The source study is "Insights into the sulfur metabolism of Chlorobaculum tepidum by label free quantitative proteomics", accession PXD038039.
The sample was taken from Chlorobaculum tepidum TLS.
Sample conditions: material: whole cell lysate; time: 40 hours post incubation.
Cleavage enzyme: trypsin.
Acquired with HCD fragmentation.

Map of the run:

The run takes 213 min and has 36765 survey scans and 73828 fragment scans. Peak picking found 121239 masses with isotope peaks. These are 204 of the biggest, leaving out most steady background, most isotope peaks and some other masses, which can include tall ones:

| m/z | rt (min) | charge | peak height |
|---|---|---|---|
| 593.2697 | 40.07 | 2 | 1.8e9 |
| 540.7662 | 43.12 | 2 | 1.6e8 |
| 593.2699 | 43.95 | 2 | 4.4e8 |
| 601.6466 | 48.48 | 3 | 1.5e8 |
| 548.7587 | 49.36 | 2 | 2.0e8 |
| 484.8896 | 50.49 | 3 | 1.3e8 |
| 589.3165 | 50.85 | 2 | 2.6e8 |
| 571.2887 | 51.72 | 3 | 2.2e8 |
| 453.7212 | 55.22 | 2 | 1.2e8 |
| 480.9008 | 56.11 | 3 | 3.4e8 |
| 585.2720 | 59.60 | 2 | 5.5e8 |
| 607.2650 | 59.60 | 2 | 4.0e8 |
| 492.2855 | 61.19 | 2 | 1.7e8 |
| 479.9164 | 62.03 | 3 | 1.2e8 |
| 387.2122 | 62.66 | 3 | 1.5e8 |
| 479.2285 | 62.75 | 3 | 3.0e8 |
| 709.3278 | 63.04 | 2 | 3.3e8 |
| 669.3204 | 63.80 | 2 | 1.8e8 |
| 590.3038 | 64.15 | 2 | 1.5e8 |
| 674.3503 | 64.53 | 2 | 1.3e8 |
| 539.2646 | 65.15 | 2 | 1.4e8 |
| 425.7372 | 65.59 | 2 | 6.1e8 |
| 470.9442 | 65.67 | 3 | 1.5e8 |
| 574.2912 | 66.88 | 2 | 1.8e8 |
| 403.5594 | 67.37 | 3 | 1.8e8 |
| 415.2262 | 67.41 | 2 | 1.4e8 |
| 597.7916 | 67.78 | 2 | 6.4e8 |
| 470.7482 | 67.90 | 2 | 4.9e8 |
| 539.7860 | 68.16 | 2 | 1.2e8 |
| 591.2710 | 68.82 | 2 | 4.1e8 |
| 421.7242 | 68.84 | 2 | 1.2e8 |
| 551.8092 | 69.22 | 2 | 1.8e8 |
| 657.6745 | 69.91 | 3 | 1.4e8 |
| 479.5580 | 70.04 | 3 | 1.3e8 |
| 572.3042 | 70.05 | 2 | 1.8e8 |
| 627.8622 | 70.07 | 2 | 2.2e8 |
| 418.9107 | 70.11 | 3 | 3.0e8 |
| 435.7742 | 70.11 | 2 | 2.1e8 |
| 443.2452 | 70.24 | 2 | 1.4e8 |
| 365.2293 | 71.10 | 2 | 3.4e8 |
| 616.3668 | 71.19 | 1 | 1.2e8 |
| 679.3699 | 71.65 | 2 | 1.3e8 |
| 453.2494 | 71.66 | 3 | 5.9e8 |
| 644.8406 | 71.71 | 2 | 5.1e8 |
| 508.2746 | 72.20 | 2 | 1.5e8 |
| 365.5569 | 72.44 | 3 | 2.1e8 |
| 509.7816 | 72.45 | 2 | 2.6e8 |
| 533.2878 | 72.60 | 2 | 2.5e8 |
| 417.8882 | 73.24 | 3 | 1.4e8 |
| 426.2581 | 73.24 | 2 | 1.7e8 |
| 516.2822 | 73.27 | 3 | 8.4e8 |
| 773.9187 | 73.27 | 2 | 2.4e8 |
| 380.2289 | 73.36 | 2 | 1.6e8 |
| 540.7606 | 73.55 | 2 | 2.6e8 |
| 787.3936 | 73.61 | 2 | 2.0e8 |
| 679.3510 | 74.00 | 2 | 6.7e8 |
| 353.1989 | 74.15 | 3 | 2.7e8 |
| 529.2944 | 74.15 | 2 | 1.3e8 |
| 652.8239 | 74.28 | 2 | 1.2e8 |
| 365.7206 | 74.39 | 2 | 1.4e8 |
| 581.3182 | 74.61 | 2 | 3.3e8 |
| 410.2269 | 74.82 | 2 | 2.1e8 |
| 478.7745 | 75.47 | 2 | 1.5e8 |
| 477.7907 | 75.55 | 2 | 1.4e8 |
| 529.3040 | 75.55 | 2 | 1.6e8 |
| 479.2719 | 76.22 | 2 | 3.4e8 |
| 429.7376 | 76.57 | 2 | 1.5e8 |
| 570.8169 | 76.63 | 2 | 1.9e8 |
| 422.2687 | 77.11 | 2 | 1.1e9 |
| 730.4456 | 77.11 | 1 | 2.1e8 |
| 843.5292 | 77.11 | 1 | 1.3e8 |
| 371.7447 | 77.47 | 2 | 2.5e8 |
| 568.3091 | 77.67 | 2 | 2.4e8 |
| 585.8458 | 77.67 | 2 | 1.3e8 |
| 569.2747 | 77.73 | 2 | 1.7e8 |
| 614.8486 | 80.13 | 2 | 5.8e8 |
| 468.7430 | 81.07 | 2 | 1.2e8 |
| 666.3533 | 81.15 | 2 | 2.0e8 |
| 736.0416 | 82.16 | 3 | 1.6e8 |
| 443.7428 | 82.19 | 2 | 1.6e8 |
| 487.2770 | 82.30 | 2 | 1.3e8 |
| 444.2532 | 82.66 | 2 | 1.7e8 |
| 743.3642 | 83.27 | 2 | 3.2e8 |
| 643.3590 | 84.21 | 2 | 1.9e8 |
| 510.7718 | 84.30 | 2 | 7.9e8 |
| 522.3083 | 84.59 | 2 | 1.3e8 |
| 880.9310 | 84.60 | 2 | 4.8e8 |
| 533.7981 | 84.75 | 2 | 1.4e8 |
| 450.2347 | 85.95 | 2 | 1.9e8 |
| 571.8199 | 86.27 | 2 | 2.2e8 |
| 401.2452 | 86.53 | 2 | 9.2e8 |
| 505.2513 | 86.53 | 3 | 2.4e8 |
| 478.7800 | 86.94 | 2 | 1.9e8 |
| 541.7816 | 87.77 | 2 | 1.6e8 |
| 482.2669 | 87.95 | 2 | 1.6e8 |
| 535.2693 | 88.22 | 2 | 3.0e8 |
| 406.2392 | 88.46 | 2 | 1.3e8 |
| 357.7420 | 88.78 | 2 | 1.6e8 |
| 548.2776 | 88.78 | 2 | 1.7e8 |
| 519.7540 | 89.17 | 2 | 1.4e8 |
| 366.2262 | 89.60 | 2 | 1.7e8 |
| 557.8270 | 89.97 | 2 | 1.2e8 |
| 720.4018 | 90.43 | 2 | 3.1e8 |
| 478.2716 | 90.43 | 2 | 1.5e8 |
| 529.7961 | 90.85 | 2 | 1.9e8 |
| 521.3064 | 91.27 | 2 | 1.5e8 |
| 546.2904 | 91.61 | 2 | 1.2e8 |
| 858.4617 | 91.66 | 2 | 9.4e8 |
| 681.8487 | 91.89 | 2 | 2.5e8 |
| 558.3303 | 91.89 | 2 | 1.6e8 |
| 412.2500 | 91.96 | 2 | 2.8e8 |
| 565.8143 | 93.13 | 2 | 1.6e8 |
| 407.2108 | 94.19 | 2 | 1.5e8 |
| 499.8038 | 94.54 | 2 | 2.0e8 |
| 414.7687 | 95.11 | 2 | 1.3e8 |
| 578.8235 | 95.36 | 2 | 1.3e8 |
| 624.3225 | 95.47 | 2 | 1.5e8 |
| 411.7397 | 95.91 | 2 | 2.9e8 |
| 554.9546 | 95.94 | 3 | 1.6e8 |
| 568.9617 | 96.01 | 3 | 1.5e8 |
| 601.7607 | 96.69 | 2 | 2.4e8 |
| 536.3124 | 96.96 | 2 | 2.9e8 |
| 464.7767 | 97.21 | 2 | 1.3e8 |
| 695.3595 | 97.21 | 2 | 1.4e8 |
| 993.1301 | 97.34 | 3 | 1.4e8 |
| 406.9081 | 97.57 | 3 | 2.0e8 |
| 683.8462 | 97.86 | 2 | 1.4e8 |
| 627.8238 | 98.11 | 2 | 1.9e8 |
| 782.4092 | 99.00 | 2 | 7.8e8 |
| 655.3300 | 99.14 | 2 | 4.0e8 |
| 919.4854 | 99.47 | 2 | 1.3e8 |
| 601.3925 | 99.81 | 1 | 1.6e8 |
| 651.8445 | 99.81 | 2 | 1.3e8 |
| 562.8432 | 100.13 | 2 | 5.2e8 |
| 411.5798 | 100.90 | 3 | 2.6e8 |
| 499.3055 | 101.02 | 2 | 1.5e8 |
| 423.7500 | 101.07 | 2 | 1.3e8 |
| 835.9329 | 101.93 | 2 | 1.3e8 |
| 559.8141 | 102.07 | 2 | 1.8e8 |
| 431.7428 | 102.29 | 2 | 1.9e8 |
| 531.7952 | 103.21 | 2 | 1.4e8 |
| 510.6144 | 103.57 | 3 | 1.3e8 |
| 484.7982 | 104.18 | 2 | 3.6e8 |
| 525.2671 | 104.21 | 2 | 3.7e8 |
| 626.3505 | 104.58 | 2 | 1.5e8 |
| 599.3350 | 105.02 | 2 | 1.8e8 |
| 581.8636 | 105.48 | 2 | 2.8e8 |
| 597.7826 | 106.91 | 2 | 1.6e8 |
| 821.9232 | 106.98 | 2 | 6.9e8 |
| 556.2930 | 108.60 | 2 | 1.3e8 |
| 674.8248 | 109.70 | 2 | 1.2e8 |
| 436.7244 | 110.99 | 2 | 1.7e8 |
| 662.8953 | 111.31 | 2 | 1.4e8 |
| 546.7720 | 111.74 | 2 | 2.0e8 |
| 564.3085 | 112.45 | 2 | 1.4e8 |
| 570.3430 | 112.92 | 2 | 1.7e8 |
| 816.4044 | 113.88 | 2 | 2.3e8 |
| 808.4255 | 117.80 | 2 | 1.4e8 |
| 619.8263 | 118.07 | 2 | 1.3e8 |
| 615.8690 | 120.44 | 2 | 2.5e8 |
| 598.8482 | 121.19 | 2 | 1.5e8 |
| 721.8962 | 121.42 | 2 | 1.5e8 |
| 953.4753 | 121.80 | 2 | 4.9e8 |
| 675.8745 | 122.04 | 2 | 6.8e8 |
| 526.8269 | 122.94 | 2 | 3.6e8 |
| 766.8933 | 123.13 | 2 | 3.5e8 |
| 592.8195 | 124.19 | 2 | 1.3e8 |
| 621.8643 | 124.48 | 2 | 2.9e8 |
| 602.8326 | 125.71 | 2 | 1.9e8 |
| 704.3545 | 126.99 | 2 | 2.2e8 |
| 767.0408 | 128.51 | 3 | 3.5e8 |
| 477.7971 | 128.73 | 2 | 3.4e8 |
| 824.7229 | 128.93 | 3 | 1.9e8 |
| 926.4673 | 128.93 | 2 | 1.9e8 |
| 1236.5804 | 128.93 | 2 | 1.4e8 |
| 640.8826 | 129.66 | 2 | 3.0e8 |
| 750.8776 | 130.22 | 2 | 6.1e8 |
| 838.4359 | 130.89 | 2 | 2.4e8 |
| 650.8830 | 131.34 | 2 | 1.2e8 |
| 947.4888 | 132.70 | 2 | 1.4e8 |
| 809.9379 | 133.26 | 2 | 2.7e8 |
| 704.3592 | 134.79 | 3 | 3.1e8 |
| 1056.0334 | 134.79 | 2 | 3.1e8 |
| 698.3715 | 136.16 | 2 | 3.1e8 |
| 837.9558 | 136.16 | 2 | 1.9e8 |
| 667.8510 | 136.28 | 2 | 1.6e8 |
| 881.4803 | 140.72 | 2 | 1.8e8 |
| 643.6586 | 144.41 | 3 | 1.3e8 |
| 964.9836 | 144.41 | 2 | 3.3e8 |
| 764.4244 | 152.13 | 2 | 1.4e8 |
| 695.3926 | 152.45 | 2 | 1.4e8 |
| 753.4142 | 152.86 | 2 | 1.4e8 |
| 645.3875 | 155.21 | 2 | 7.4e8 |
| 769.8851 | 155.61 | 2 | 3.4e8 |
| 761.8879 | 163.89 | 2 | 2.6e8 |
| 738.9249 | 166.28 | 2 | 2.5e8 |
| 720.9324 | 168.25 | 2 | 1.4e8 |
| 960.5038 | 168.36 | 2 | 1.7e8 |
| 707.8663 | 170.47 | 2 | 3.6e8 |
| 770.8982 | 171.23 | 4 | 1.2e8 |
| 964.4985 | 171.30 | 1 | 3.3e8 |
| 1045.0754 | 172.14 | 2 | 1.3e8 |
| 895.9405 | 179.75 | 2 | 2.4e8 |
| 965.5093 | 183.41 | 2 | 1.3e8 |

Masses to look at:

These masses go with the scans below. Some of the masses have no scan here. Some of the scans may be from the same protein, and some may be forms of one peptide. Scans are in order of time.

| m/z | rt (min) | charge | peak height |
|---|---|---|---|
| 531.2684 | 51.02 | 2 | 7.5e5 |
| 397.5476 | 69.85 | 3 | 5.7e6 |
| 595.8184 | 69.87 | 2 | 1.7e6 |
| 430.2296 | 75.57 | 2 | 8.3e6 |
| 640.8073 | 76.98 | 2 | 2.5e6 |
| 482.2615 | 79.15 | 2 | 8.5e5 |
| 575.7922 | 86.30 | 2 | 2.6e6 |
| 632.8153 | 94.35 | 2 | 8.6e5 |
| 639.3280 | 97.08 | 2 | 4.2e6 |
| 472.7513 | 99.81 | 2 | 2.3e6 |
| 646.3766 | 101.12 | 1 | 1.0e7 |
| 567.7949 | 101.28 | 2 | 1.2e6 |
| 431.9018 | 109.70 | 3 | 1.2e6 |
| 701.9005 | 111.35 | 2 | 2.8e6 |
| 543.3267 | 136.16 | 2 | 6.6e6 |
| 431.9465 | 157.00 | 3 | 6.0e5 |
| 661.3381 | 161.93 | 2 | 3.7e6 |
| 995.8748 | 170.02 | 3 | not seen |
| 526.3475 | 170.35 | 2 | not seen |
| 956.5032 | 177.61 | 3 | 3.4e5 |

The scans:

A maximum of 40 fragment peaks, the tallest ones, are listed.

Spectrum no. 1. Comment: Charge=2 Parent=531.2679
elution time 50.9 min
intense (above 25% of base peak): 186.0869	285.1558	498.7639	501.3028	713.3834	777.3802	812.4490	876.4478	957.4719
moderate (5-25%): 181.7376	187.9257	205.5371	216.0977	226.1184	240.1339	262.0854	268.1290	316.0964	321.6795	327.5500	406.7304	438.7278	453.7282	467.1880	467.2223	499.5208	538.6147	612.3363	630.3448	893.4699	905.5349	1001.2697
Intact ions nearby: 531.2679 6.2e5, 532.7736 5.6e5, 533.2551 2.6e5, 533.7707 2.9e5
Peak identities: 501.3028: y5, 777.3802: y7, 876.4478: y8, 186.0869: b2, 713.3834: y7-CH4SO, 812.4490: y8-CH4SO, 285.1558: b3, 630.3448: y6, 612.3363: y6-H2O, 438.7278: y8++, 268.1290: b3-NH3, 406.7304: y8-CH4SO++
Putative peptide: NAVM[Oxidation]EPGSLK
Certainty: probable, 90%
Runners-up: none in contention
Source protein: Geranylgeranyl hydrogenase BchP, putative (CT1232, Q8KD24)

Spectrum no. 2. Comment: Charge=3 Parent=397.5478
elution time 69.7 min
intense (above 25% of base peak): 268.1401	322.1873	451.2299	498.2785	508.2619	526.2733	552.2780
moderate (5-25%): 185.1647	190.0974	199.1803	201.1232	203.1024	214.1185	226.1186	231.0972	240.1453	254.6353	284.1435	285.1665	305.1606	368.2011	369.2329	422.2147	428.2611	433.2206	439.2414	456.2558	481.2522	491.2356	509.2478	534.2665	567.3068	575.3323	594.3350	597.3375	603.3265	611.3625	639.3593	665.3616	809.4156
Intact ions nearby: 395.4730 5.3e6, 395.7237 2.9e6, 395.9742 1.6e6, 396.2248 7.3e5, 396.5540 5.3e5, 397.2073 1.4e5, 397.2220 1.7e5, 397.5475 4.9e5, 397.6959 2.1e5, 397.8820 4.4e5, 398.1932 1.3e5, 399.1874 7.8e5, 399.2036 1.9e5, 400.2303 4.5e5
Peak identities: 322.1873: y2, 552.2780: y4, 526.2733: b5, 268.1401: b2-NH3, 451.2299: y3, 508.2619: b5-H2O, 498.2785: a5, 611.3625: a6, 534.2665: y4-H2O, 305.1606: y2-NH3, 509.2478: b5-NH3, 439.2414: b4, 285.1665: b2, 203.1024: int. TE-CO, 231.0972: int. TE, 433.2206: y3-H2O, 422.2147: b4-NH3, 201.1232: int. SL, 254.6353: b5-H2O++, 639.3593: b6, 226.1186: y3++, 809.4156: y7, 665.3616: y5
Putative peptide: QRPGSLTEFR
Certainty: secure, 99%
Runners-up: none in contention
Source protein: Geranylgeranyl hydrogenase BchP, putative (CT1232, Q8KD24)

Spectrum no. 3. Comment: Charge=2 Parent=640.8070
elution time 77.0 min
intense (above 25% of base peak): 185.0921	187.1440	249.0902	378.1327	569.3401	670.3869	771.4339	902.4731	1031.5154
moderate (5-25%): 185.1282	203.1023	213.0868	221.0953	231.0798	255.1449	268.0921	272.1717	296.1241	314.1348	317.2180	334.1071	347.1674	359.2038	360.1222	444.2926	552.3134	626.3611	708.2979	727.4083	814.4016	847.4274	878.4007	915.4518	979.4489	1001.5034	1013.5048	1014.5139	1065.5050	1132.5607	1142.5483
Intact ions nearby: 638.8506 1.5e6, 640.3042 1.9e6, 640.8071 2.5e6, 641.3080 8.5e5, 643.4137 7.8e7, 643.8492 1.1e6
Peak identities: 569.3401: y5, 249.0902: b2, 771.4339: y7, 902.4731: y8, 1031.5154: y9, 670.3869: y6, 185.0921: b2-CH4SO, 378.1327: b3, 272.1717: y2, 221.0953: a2, 359.2038: y3, 255.1449: y2-NH3, 1132.5607: y10, 231.0798: b2-H2O, 1014.5139: y9-H2O isotope, 360.1222: b3-H2O, 1013.5048: y9-H2O, 203.1023: int. TT, 552.3134: y5-NH3, 314.1348: b3-CH4SO
Putative peptide: M[Oxidation]TEMTTPLSPR selected as M+1
Certainty: probable, 90%
Runners-up: none in contention
Source protein: Probable phosphoketolase (CT1524, Q8KCA0)

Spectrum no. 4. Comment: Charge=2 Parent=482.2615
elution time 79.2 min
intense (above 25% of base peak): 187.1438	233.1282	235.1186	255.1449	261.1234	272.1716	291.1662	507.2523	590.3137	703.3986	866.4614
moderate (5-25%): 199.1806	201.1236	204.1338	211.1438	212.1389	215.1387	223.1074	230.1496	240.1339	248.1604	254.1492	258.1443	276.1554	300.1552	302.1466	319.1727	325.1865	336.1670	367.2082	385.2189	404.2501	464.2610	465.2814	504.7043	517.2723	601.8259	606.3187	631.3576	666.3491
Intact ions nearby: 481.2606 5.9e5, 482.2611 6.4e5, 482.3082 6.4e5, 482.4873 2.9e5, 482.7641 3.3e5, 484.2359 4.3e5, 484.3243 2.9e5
Peak identities: 233.1282: a2, 703.3986: y7, 261.1234: b2, 866.4614: y8, 291.1662: y3, 590.3137: y6, 404.2501: y4, 258.1443: y5-H2O++, 204.1338: y2, 300.1552: int. LGE
Putative peptide: PYLGELSGK
Certainty: probable, 90%
Runners-up: none in contention

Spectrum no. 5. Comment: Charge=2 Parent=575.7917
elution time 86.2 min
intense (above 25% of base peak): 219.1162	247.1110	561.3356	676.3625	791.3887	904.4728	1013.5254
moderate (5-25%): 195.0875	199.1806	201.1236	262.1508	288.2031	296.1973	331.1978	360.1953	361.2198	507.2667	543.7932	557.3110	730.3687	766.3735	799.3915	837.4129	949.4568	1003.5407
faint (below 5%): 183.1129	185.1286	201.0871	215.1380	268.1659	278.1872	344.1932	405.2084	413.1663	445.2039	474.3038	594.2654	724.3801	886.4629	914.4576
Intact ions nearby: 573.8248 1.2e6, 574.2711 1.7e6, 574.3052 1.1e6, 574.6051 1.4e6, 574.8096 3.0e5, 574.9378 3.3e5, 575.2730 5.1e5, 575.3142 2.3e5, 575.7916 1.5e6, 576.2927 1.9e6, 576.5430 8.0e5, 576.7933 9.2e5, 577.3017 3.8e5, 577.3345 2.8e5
Peak identities: 904.4728: y8, 219.1162: a2, 791.3887: y7, 561.3356: y5, 247.1110: b2, 676.3625: y6, 1003.5407: y9, 360.1953: b3, 361.2198: y3, 296.1973: b3-CH4SO, 543.7932: precursor-CH4SO++, 262.1508: y2, 201.1236: int. SL, 474.3038: y4, 183.1129: b2-CH4SO, 886.4629: y8-H2O, 344.1932: y3-NH3
Putative peptide: M[Oxidation]VLDDSLVSR
Certainty: secure, 99%
Runners-up: none in contention
Source protein: Geranylgeranyl hydrogenase BchP, putative (CT1232, Q8KD24)

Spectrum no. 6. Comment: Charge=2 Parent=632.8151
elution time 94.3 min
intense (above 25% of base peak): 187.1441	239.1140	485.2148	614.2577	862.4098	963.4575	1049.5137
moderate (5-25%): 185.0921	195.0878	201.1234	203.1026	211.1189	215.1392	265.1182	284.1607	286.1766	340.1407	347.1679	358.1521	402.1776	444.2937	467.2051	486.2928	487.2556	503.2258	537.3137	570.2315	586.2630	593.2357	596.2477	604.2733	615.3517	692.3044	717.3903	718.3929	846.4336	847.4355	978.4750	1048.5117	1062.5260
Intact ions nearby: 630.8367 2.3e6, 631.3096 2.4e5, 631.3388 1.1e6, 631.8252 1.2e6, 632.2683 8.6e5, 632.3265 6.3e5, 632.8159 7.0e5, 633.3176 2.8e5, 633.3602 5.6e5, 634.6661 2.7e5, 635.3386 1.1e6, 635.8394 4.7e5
Peak identities: 963.4575: y9, 862.4098: y8, 692.3044: y6, 1062.5260: y10, 185.0921: b2-H2O, 347.1679: y3, 593.2357: y5, 203.1026: b2, 284.1607: b3-H2O
Putative peptide: TTVTGLVMDGDR
Certainty: secure, 99%
Runners-up: none in contention
Source protein: Geranylgeranyl hydrogenase BchP, putative (CT1232, Q8KD24)
Another precursor seems to contribute: TIAMEGTDGLVR, 2+, precursor 631.82. Ions: 215.1392: b2, 286.1766: b3, 444.2937: y4, 717.3903: y7, 846.4336: y8, 1048.5117: y10

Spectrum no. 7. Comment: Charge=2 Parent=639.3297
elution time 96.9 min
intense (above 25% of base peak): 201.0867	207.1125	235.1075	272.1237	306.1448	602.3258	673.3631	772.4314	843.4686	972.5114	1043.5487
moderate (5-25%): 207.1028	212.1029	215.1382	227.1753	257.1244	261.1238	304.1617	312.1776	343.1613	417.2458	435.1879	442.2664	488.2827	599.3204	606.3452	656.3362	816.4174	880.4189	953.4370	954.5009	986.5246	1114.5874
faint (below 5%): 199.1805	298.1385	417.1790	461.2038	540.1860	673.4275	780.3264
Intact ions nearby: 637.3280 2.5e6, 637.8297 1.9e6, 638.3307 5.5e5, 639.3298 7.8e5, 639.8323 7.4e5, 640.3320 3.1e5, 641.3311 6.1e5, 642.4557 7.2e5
Peak identities: 673.3631: y6, 235.1075: b2, 843.4686: y8, 207.1125: a2, 1043.5487: y10, 772.4314: y7, 972.5114: y9, 272.1237: int. AAE, 306.1448: b3, 201.0867: int. AE, 602.3258: y5, 1114.5874: y11, 343.1613: int. AAEA, 435.1879: b4, 488.2827: y4, 417.2458: y3, 656.3362: y6-NH3, 304.1617: y2, 954.5009: y9-H2O, 257.1244: int. ANA, 417.1790: b4-H2O
Putative peptide: YAAEAVANALER
Certainty: secure, 99%
Runners-up: none in contention
Source protein: Geranylgeranyl hydrogenase BchP, putative (CT1232, Q8KD24)

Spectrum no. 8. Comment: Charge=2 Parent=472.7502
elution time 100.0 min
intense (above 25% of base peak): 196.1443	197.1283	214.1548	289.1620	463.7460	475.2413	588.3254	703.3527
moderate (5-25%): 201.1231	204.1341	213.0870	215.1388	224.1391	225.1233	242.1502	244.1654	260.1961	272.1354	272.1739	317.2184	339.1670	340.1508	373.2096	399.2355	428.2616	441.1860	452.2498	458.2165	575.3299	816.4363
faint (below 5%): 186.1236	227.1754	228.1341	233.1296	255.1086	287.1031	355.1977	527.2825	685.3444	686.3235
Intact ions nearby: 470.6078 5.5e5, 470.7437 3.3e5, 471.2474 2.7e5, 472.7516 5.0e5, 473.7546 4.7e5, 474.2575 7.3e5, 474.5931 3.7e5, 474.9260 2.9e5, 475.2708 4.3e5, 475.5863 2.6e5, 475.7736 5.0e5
Peak identities: 703.3527: y5, 475.2413: y3, 588.3254: y4, 463.7460: precursor-H2O++, 289.1620: y2, 214.1548: a2, 272.1354: y2-NH3, 224.1391: b2-H2O, 339.1670: b3-H2O, 225.1233: b2-NH3, 242.1502: b2, 458.2165: y3-NH3, 340.1508: b3-NH3, 816.4363: y6, 452.2498: b4-H2O, 686.3235: y5-NH3, 685.3444: y5-H2O
Putative peptide: QLDLWNR
Certainty: secure, 99%
Runners-up: none in contention
Source protein: Geranylgeranyl hydrogenase BchP, putative (CT1232, Q8KD24)

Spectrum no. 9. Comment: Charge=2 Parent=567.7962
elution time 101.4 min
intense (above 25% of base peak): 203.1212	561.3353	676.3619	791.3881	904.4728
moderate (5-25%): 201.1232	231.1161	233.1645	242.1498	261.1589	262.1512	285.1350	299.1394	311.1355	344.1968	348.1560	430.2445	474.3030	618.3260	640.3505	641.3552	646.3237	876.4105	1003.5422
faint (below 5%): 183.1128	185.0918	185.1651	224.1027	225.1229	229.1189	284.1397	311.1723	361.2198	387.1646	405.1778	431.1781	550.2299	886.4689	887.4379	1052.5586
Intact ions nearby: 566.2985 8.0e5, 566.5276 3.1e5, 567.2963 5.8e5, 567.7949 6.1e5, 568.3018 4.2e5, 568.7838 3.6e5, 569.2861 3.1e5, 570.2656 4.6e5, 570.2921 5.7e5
Compared with scan 5, the neutral mass is about 15.99 Da lighter. The peaks in common include that scan's y2, y3, y4, y5, y6, y7, y8 and y9. Moved by the same mass: that scan's b2 to 231.1161, b3 to 344.1968.
Peak identities: 203.1212: a2, 904.4728: y8, 791.3881: y7, 561.3353: y5, 676.3619: y6, 231.1161: b2, 1003.5422: y9, 201.1232: int. SL, 262.1512: y2, 474.3030: y4, 344.1968: b3, 361.2198: y3, 183.1128: int. SL-H2O, 431.1781: int. LDDS, 229.1189: int. LD, 887.4379: y8-NH3, 886.4689: y8-H2O
Putative peptide: MVLDDSLVSR
Certainty: secure, 99%
Runners-up: none in contention
Source protein: Geranylgeranyl hydrogenase BchP, putative (CT1232, Q8KD24)

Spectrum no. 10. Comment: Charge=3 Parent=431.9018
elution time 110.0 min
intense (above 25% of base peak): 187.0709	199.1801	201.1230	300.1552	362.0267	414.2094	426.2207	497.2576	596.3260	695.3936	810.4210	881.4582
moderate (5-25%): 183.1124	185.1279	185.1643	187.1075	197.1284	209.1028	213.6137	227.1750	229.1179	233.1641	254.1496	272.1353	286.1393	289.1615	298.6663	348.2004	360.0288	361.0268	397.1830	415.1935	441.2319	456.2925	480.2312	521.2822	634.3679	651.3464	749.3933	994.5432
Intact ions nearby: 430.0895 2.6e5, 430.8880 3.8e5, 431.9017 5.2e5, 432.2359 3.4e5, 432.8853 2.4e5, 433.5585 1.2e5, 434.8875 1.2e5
Peak identities: 596.3260: y5, 497.2576: y4, 810.4210: y7, 881.4582: y8, 695.3936: y6, 300.1552: b3, 201.1230: int. DL-CO, 187.0709: b2, 426.2207: y3, 199.1801: int. LL-CO, 286.1393: int. ADV, 229.1179: int. DL, 441.2319: y8++, 298.6663: y5++, 289.1615: y2, 185.1279: int. LA, 480.2312: y4-NH3, 272.1353: y2-NH3, 213.6137: y3++, 227.1750: int. LL, 348.2004: y6++, 994.5432: y9, 209.1028: int. AH
Putative peptide: ADLLADVVAHNR
Certainty: secure, 99%
Runners-up: none in contention
Source protein: Geranylgeranyl hydrogenase BchP, putative (CT1232, Q8KD24)

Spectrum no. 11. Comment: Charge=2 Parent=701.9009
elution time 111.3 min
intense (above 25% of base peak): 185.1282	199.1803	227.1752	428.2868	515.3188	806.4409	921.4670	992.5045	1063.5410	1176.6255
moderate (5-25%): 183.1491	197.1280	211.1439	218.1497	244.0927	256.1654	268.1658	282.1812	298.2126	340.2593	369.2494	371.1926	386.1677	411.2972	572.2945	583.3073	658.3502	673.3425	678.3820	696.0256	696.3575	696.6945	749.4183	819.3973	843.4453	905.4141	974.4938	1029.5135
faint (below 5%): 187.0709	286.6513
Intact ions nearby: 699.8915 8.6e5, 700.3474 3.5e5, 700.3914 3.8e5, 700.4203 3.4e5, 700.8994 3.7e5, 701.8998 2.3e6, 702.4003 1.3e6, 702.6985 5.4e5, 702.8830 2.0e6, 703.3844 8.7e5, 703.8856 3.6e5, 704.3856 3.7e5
Peak identities: 199.1803: a2, 227.1752: b2, 428.2868: y4, 1063.5410: y11, 992.5045: y10, 806.4409: y8, 1176.6255: y12, 921.4670: y9, 515.3188: y5, 185.1282: int. IA, 340.2593: b3, 218.1497: y2, 678.3820: y6, 298.2126: int. IIA, 256.1654: int. IAA, 183.1491: int. PI-CO, 244.0927: int. ADG, 211.1439: int. PI, 974.4938: y10-H2O, 282.1812: int. PIA, 749.4183: y7, 411.2972: b4, 369.2494: int. IIAA, 371.1926: int. IAAD, 187.0709: int. AD
Putative peptide: IIIAADGAYSPIAK
Certainty: secure, 99%
Runners-up: none in contention
Source protein: Geranylgeranyl hydrogenase BchP, putative (CT1232, Q8KD24)

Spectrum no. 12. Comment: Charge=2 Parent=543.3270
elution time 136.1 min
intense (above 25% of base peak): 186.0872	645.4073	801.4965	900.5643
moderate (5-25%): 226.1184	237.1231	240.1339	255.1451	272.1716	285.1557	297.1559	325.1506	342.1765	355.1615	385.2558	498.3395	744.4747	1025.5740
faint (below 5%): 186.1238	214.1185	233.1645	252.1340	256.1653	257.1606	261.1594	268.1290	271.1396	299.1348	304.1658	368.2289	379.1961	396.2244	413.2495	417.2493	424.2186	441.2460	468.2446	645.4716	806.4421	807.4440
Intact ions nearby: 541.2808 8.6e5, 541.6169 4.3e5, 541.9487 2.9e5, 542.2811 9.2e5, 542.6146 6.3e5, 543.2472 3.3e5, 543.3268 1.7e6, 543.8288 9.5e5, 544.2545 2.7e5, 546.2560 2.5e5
Peak identities: 801.4965: y7, 645.4073: y5, 186.0872: b2, 900.5643: y8, 744.4747: y6, 498.3395: y4, 272.1716: y2, 325.1506: b4-NH3, 385.2558: y3, 255.1451: y2-NH3, 342.1765: b4, 285.1557: b3, 417.2493: int. GVFL, 186.1238: int. NV-CO, 214.1185: int. NV, 261.1594: int. FL, 424.2186: b5-NH3, 304.1658: int. GVF, 441.2460: b5, 368.2289: y3-NH3, 256.1653: int. VGV, 268.1290: b3-NH3, 413.2495: a5, 271.1396: int. NVG, 257.1606: a3, 233.1645: int. FL-CO
Putative peptide: ANVGVFLLPR
Certainty: secure, 99%
Runners-up: none in contention
Source protein: Geranylgeranyl hydrogenase BchP, putative (CT1232, Q8KD24)

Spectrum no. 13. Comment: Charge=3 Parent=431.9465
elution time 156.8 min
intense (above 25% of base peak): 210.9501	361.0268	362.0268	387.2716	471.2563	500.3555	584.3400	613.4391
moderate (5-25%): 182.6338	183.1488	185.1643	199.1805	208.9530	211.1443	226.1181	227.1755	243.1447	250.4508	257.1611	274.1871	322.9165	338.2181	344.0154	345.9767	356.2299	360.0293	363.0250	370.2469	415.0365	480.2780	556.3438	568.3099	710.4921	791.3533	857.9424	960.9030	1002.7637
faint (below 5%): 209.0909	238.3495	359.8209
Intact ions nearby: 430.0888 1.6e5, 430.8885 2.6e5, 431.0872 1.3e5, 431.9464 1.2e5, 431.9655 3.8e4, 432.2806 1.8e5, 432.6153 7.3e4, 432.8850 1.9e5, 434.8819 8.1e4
Peak identities: 500.3555: y4, 584.3400: b5, 387.2716: y3, 613.4391: y5, 471.2563: b4, 710.4921: y6, 183.1488: int. IP-CO, 243.1447: b2, 274.1871: y2, 257.1611: y2-NH3, 211.1443: int. IP, 227.1755: int. LL, 199.1805: int. LL-CO, 356.2299: b3, 338.2181: b3-H2O, 226.1181: b2-NH3, 370.2469: y3-NH3, 556.3438: a5
Putative peptide: NKIDIPLLLVR
Certainty: secure, 99%
Runners-up: none in contention
Source protein: Universal stress protein family (CT1011, Q8KDN4)

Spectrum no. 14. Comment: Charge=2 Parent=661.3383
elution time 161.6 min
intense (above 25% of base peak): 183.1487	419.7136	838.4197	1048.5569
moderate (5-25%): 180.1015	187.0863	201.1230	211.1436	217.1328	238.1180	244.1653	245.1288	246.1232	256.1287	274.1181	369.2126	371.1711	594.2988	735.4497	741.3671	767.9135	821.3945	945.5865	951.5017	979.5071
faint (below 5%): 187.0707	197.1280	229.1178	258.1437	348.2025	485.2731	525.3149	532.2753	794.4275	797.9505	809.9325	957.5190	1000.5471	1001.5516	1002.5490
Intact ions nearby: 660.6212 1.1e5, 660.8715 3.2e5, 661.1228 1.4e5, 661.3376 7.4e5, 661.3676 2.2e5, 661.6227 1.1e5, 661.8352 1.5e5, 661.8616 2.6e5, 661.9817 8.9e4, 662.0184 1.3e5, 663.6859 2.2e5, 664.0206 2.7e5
Peak identities: 838.4197: y8, 1048.5569: y10, 183.1487: int. PL-CO, 419.7136: y8++, 246.1232: a2, 274.1181: b2, 594.2988: y6, 741.3671: y7, 211.1436: int. PL, 371.1711: b3, 951.5017: y9, 217.1328: int. PF-CO, 821.3945: y8-NH3, 245.1288: int. PF
Putative peptide: SWPLPFGSFAGR
Certainty: probable, 90%
Runners-up: none in contention
Source protein: Geranylgeranyl hydrogenase BchP, putative (CT1232, Q8KD24)
Another precursor seems to contribute: LM[Oxidation]AALKDAGIPSAIYYPIPLHLQK, 4+, precursor 660.62. Ions: 525.3149: y4, 735.4497: y6, 945.5865: y8, 1000.5471: b10

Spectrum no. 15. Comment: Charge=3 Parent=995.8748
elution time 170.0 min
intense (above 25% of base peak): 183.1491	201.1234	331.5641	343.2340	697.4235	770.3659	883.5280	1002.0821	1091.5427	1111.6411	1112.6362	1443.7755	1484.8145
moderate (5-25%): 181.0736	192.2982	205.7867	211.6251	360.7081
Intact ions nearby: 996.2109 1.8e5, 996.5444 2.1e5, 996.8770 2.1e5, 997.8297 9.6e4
Peak identities: 697.4235: y7, 343.2340: y3, 1091.5427: b10, 1112.6362: y11 isotope, 201.1234: int. SL, 1111.6411: y11, 883.5280: y9
Putative peptide: FGSSLDKELNIVTVSNGIDISVPVGTPVK
Certainty: uncertain, 60%
Runners-up: none in contention
Source protein: Zinc metalloendopeptidase (CT0558, Q8KEX4), if the peptide is right

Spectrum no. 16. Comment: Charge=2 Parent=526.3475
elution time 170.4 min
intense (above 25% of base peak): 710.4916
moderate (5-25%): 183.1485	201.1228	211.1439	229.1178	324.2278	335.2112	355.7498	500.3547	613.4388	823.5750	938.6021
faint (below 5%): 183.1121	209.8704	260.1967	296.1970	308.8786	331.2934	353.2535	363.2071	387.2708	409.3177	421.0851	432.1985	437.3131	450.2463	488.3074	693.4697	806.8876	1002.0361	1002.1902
Compared with scan 13, this peptide measures about 242.14 Da lighter. Recurring here: scan 13's y3, y4, y5 and y6. Moved by the same mass: scan 13's b4 to 229.1178 (b2 here).
Peak identities: 710.4916: y6, 229.1178: b2, 500.3547: y4, 355.7498: y6++, 613.4388: y5, 823.5750: y7, 938.6021: y8, 201.1228: a2, 183.1485: int. IP-CO, 211.1439: int. IP, 324.2278: int. IPL, 387.2708: y3, 437.3131: int. IPLL, 693.4697: y6-NH3
Putative peptide: IDIPLLLVR
Certainty: secure, 99%
Runners-up: none in contention
Source protein: Universal stress protein family (CT1011, Q8KDN4)

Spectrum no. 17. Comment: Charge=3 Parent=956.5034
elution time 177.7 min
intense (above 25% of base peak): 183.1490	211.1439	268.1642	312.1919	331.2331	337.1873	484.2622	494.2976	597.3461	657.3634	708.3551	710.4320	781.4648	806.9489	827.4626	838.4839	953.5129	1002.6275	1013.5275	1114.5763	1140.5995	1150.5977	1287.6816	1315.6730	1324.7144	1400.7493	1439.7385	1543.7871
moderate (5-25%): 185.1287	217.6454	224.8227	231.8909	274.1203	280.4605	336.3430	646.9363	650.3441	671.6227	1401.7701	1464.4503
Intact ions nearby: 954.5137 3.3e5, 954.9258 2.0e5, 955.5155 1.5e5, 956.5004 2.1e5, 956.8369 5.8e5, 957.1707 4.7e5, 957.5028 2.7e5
Peak identities: 1324.7144: y12, 1114.5763: y10, 953.5129: b10, 1543.7871: b16, 1013.5275: y9, 597.3461: b6, 183.1490: int. PL-CO, 710.4320: b7, 1150.5977: b13-H2O, 1287.6816: a14, 1439.7385: y13, 781.4648: b8, 211.1439: int. PL, 1315.6730: b14, 494.2976: y4, 657.3634: y5, 827.4626: y7, 484.2622: b5, 331.2331: y3, 838.4839: b9, 312.1919: int. PLT, 185.1287: int. LA
Putative peptide: GRGNVLLAGDAGSFIDPLTGEGIYYALK
Certainty: secure, 99%
Runners-up: none in contention
Source protein: Geranylgeranyl hydrogenase BchP, putative (CT1232, Q8KD24)

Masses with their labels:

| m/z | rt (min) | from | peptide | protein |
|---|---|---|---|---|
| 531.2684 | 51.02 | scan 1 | NAVM[Oxidation]EPGSLK | Geranylgeranyl hydrogenase BchP, putative (Q8KD24) |
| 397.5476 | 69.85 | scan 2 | QRPGSLTEFR | Geranylgeranyl hydrogenase BchP, putative (Q8KD24) |
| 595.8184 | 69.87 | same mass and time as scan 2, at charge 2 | QRPGSLTEFR | Geranylgeranyl hydrogenase BchP, putative (Q8KD24) |
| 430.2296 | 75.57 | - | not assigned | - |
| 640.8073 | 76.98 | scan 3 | M[Oxidation]TEMTTPLSPR selected as M+1 | CT1524 |
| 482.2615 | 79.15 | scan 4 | PYLGELSGK | - |
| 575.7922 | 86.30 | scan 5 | M[Oxidation]VLDDSLVSR | Geranylgeranyl hydrogenase BchP, putative (Q8KD24) |
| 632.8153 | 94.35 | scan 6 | TTVTGLVMDGDR | Geranylgeranyl hydrogenase BchP, putative (Q8KD24) |
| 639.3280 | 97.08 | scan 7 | YAAEAVANALER | Geranylgeranyl hydrogenase BchP, putative (Q8KD24) |
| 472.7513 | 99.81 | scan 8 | QLDLWNR | Geranylgeranyl hydrogenase BchP, putative (Q8KD24) |
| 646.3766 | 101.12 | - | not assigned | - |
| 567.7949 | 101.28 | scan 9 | MVLDDSLVSR | Geranylgeranyl hydrogenase BchP, putative (Q8KD24) |
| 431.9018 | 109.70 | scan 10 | ADLLADVVAHNR | Geranylgeranyl hydrogenase BchP, putative (Q8KD24) |
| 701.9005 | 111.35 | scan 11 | IIIAADGAYSPIAK | Geranylgeranyl hydrogenase BchP, putative (Q8KD24) |
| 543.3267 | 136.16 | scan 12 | ANVGVFLLPR | Geranylgeranyl hydrogenase BchP, putative (Q8KD24) |
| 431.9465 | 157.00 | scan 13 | NKIDIPLLLVR | Universal stress protein family (Q8KDN4) |
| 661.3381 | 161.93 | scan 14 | SWPLPFGSFAGR | Geranylgeranyl hydrogenase BchP, putative (Q8KD24) |
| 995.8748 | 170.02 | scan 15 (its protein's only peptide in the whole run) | FGSSLDKELNIVTVSNGIDISVPVGTPVK (uncertain) | Zinc metalloendopeptidase (Q8KEX4), if the peptide is right (rests on one peptide) |
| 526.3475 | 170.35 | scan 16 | IDIPLLLVR | Universal stress protein family (Q8KDN4) |
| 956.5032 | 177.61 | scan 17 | GRGNVLLAGDAGSFIDPLTGEGIYYALK | Geranylgeranyl hydrogenase BchP, putative (Q8KD24) |

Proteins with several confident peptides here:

- Scans 1, 2, 5, 6, 7, 8, 9, 10, 11, 12, 14 and 17: 11 peptides of Geranylgeranyl hydrogenase BchP, putative (CT1232, Q8KD24). These scans cover residues 66-75, 107-116, 129-140, 155-175, 221-230, 257-278, 280-307, 311-322 and 375-386 of its 399 residues.
- Scans 13 and 16: 2 peptides of Universal stress protein family (CT1011, Q8KDN4). These scans cover residues 123-133 of its 137 residues.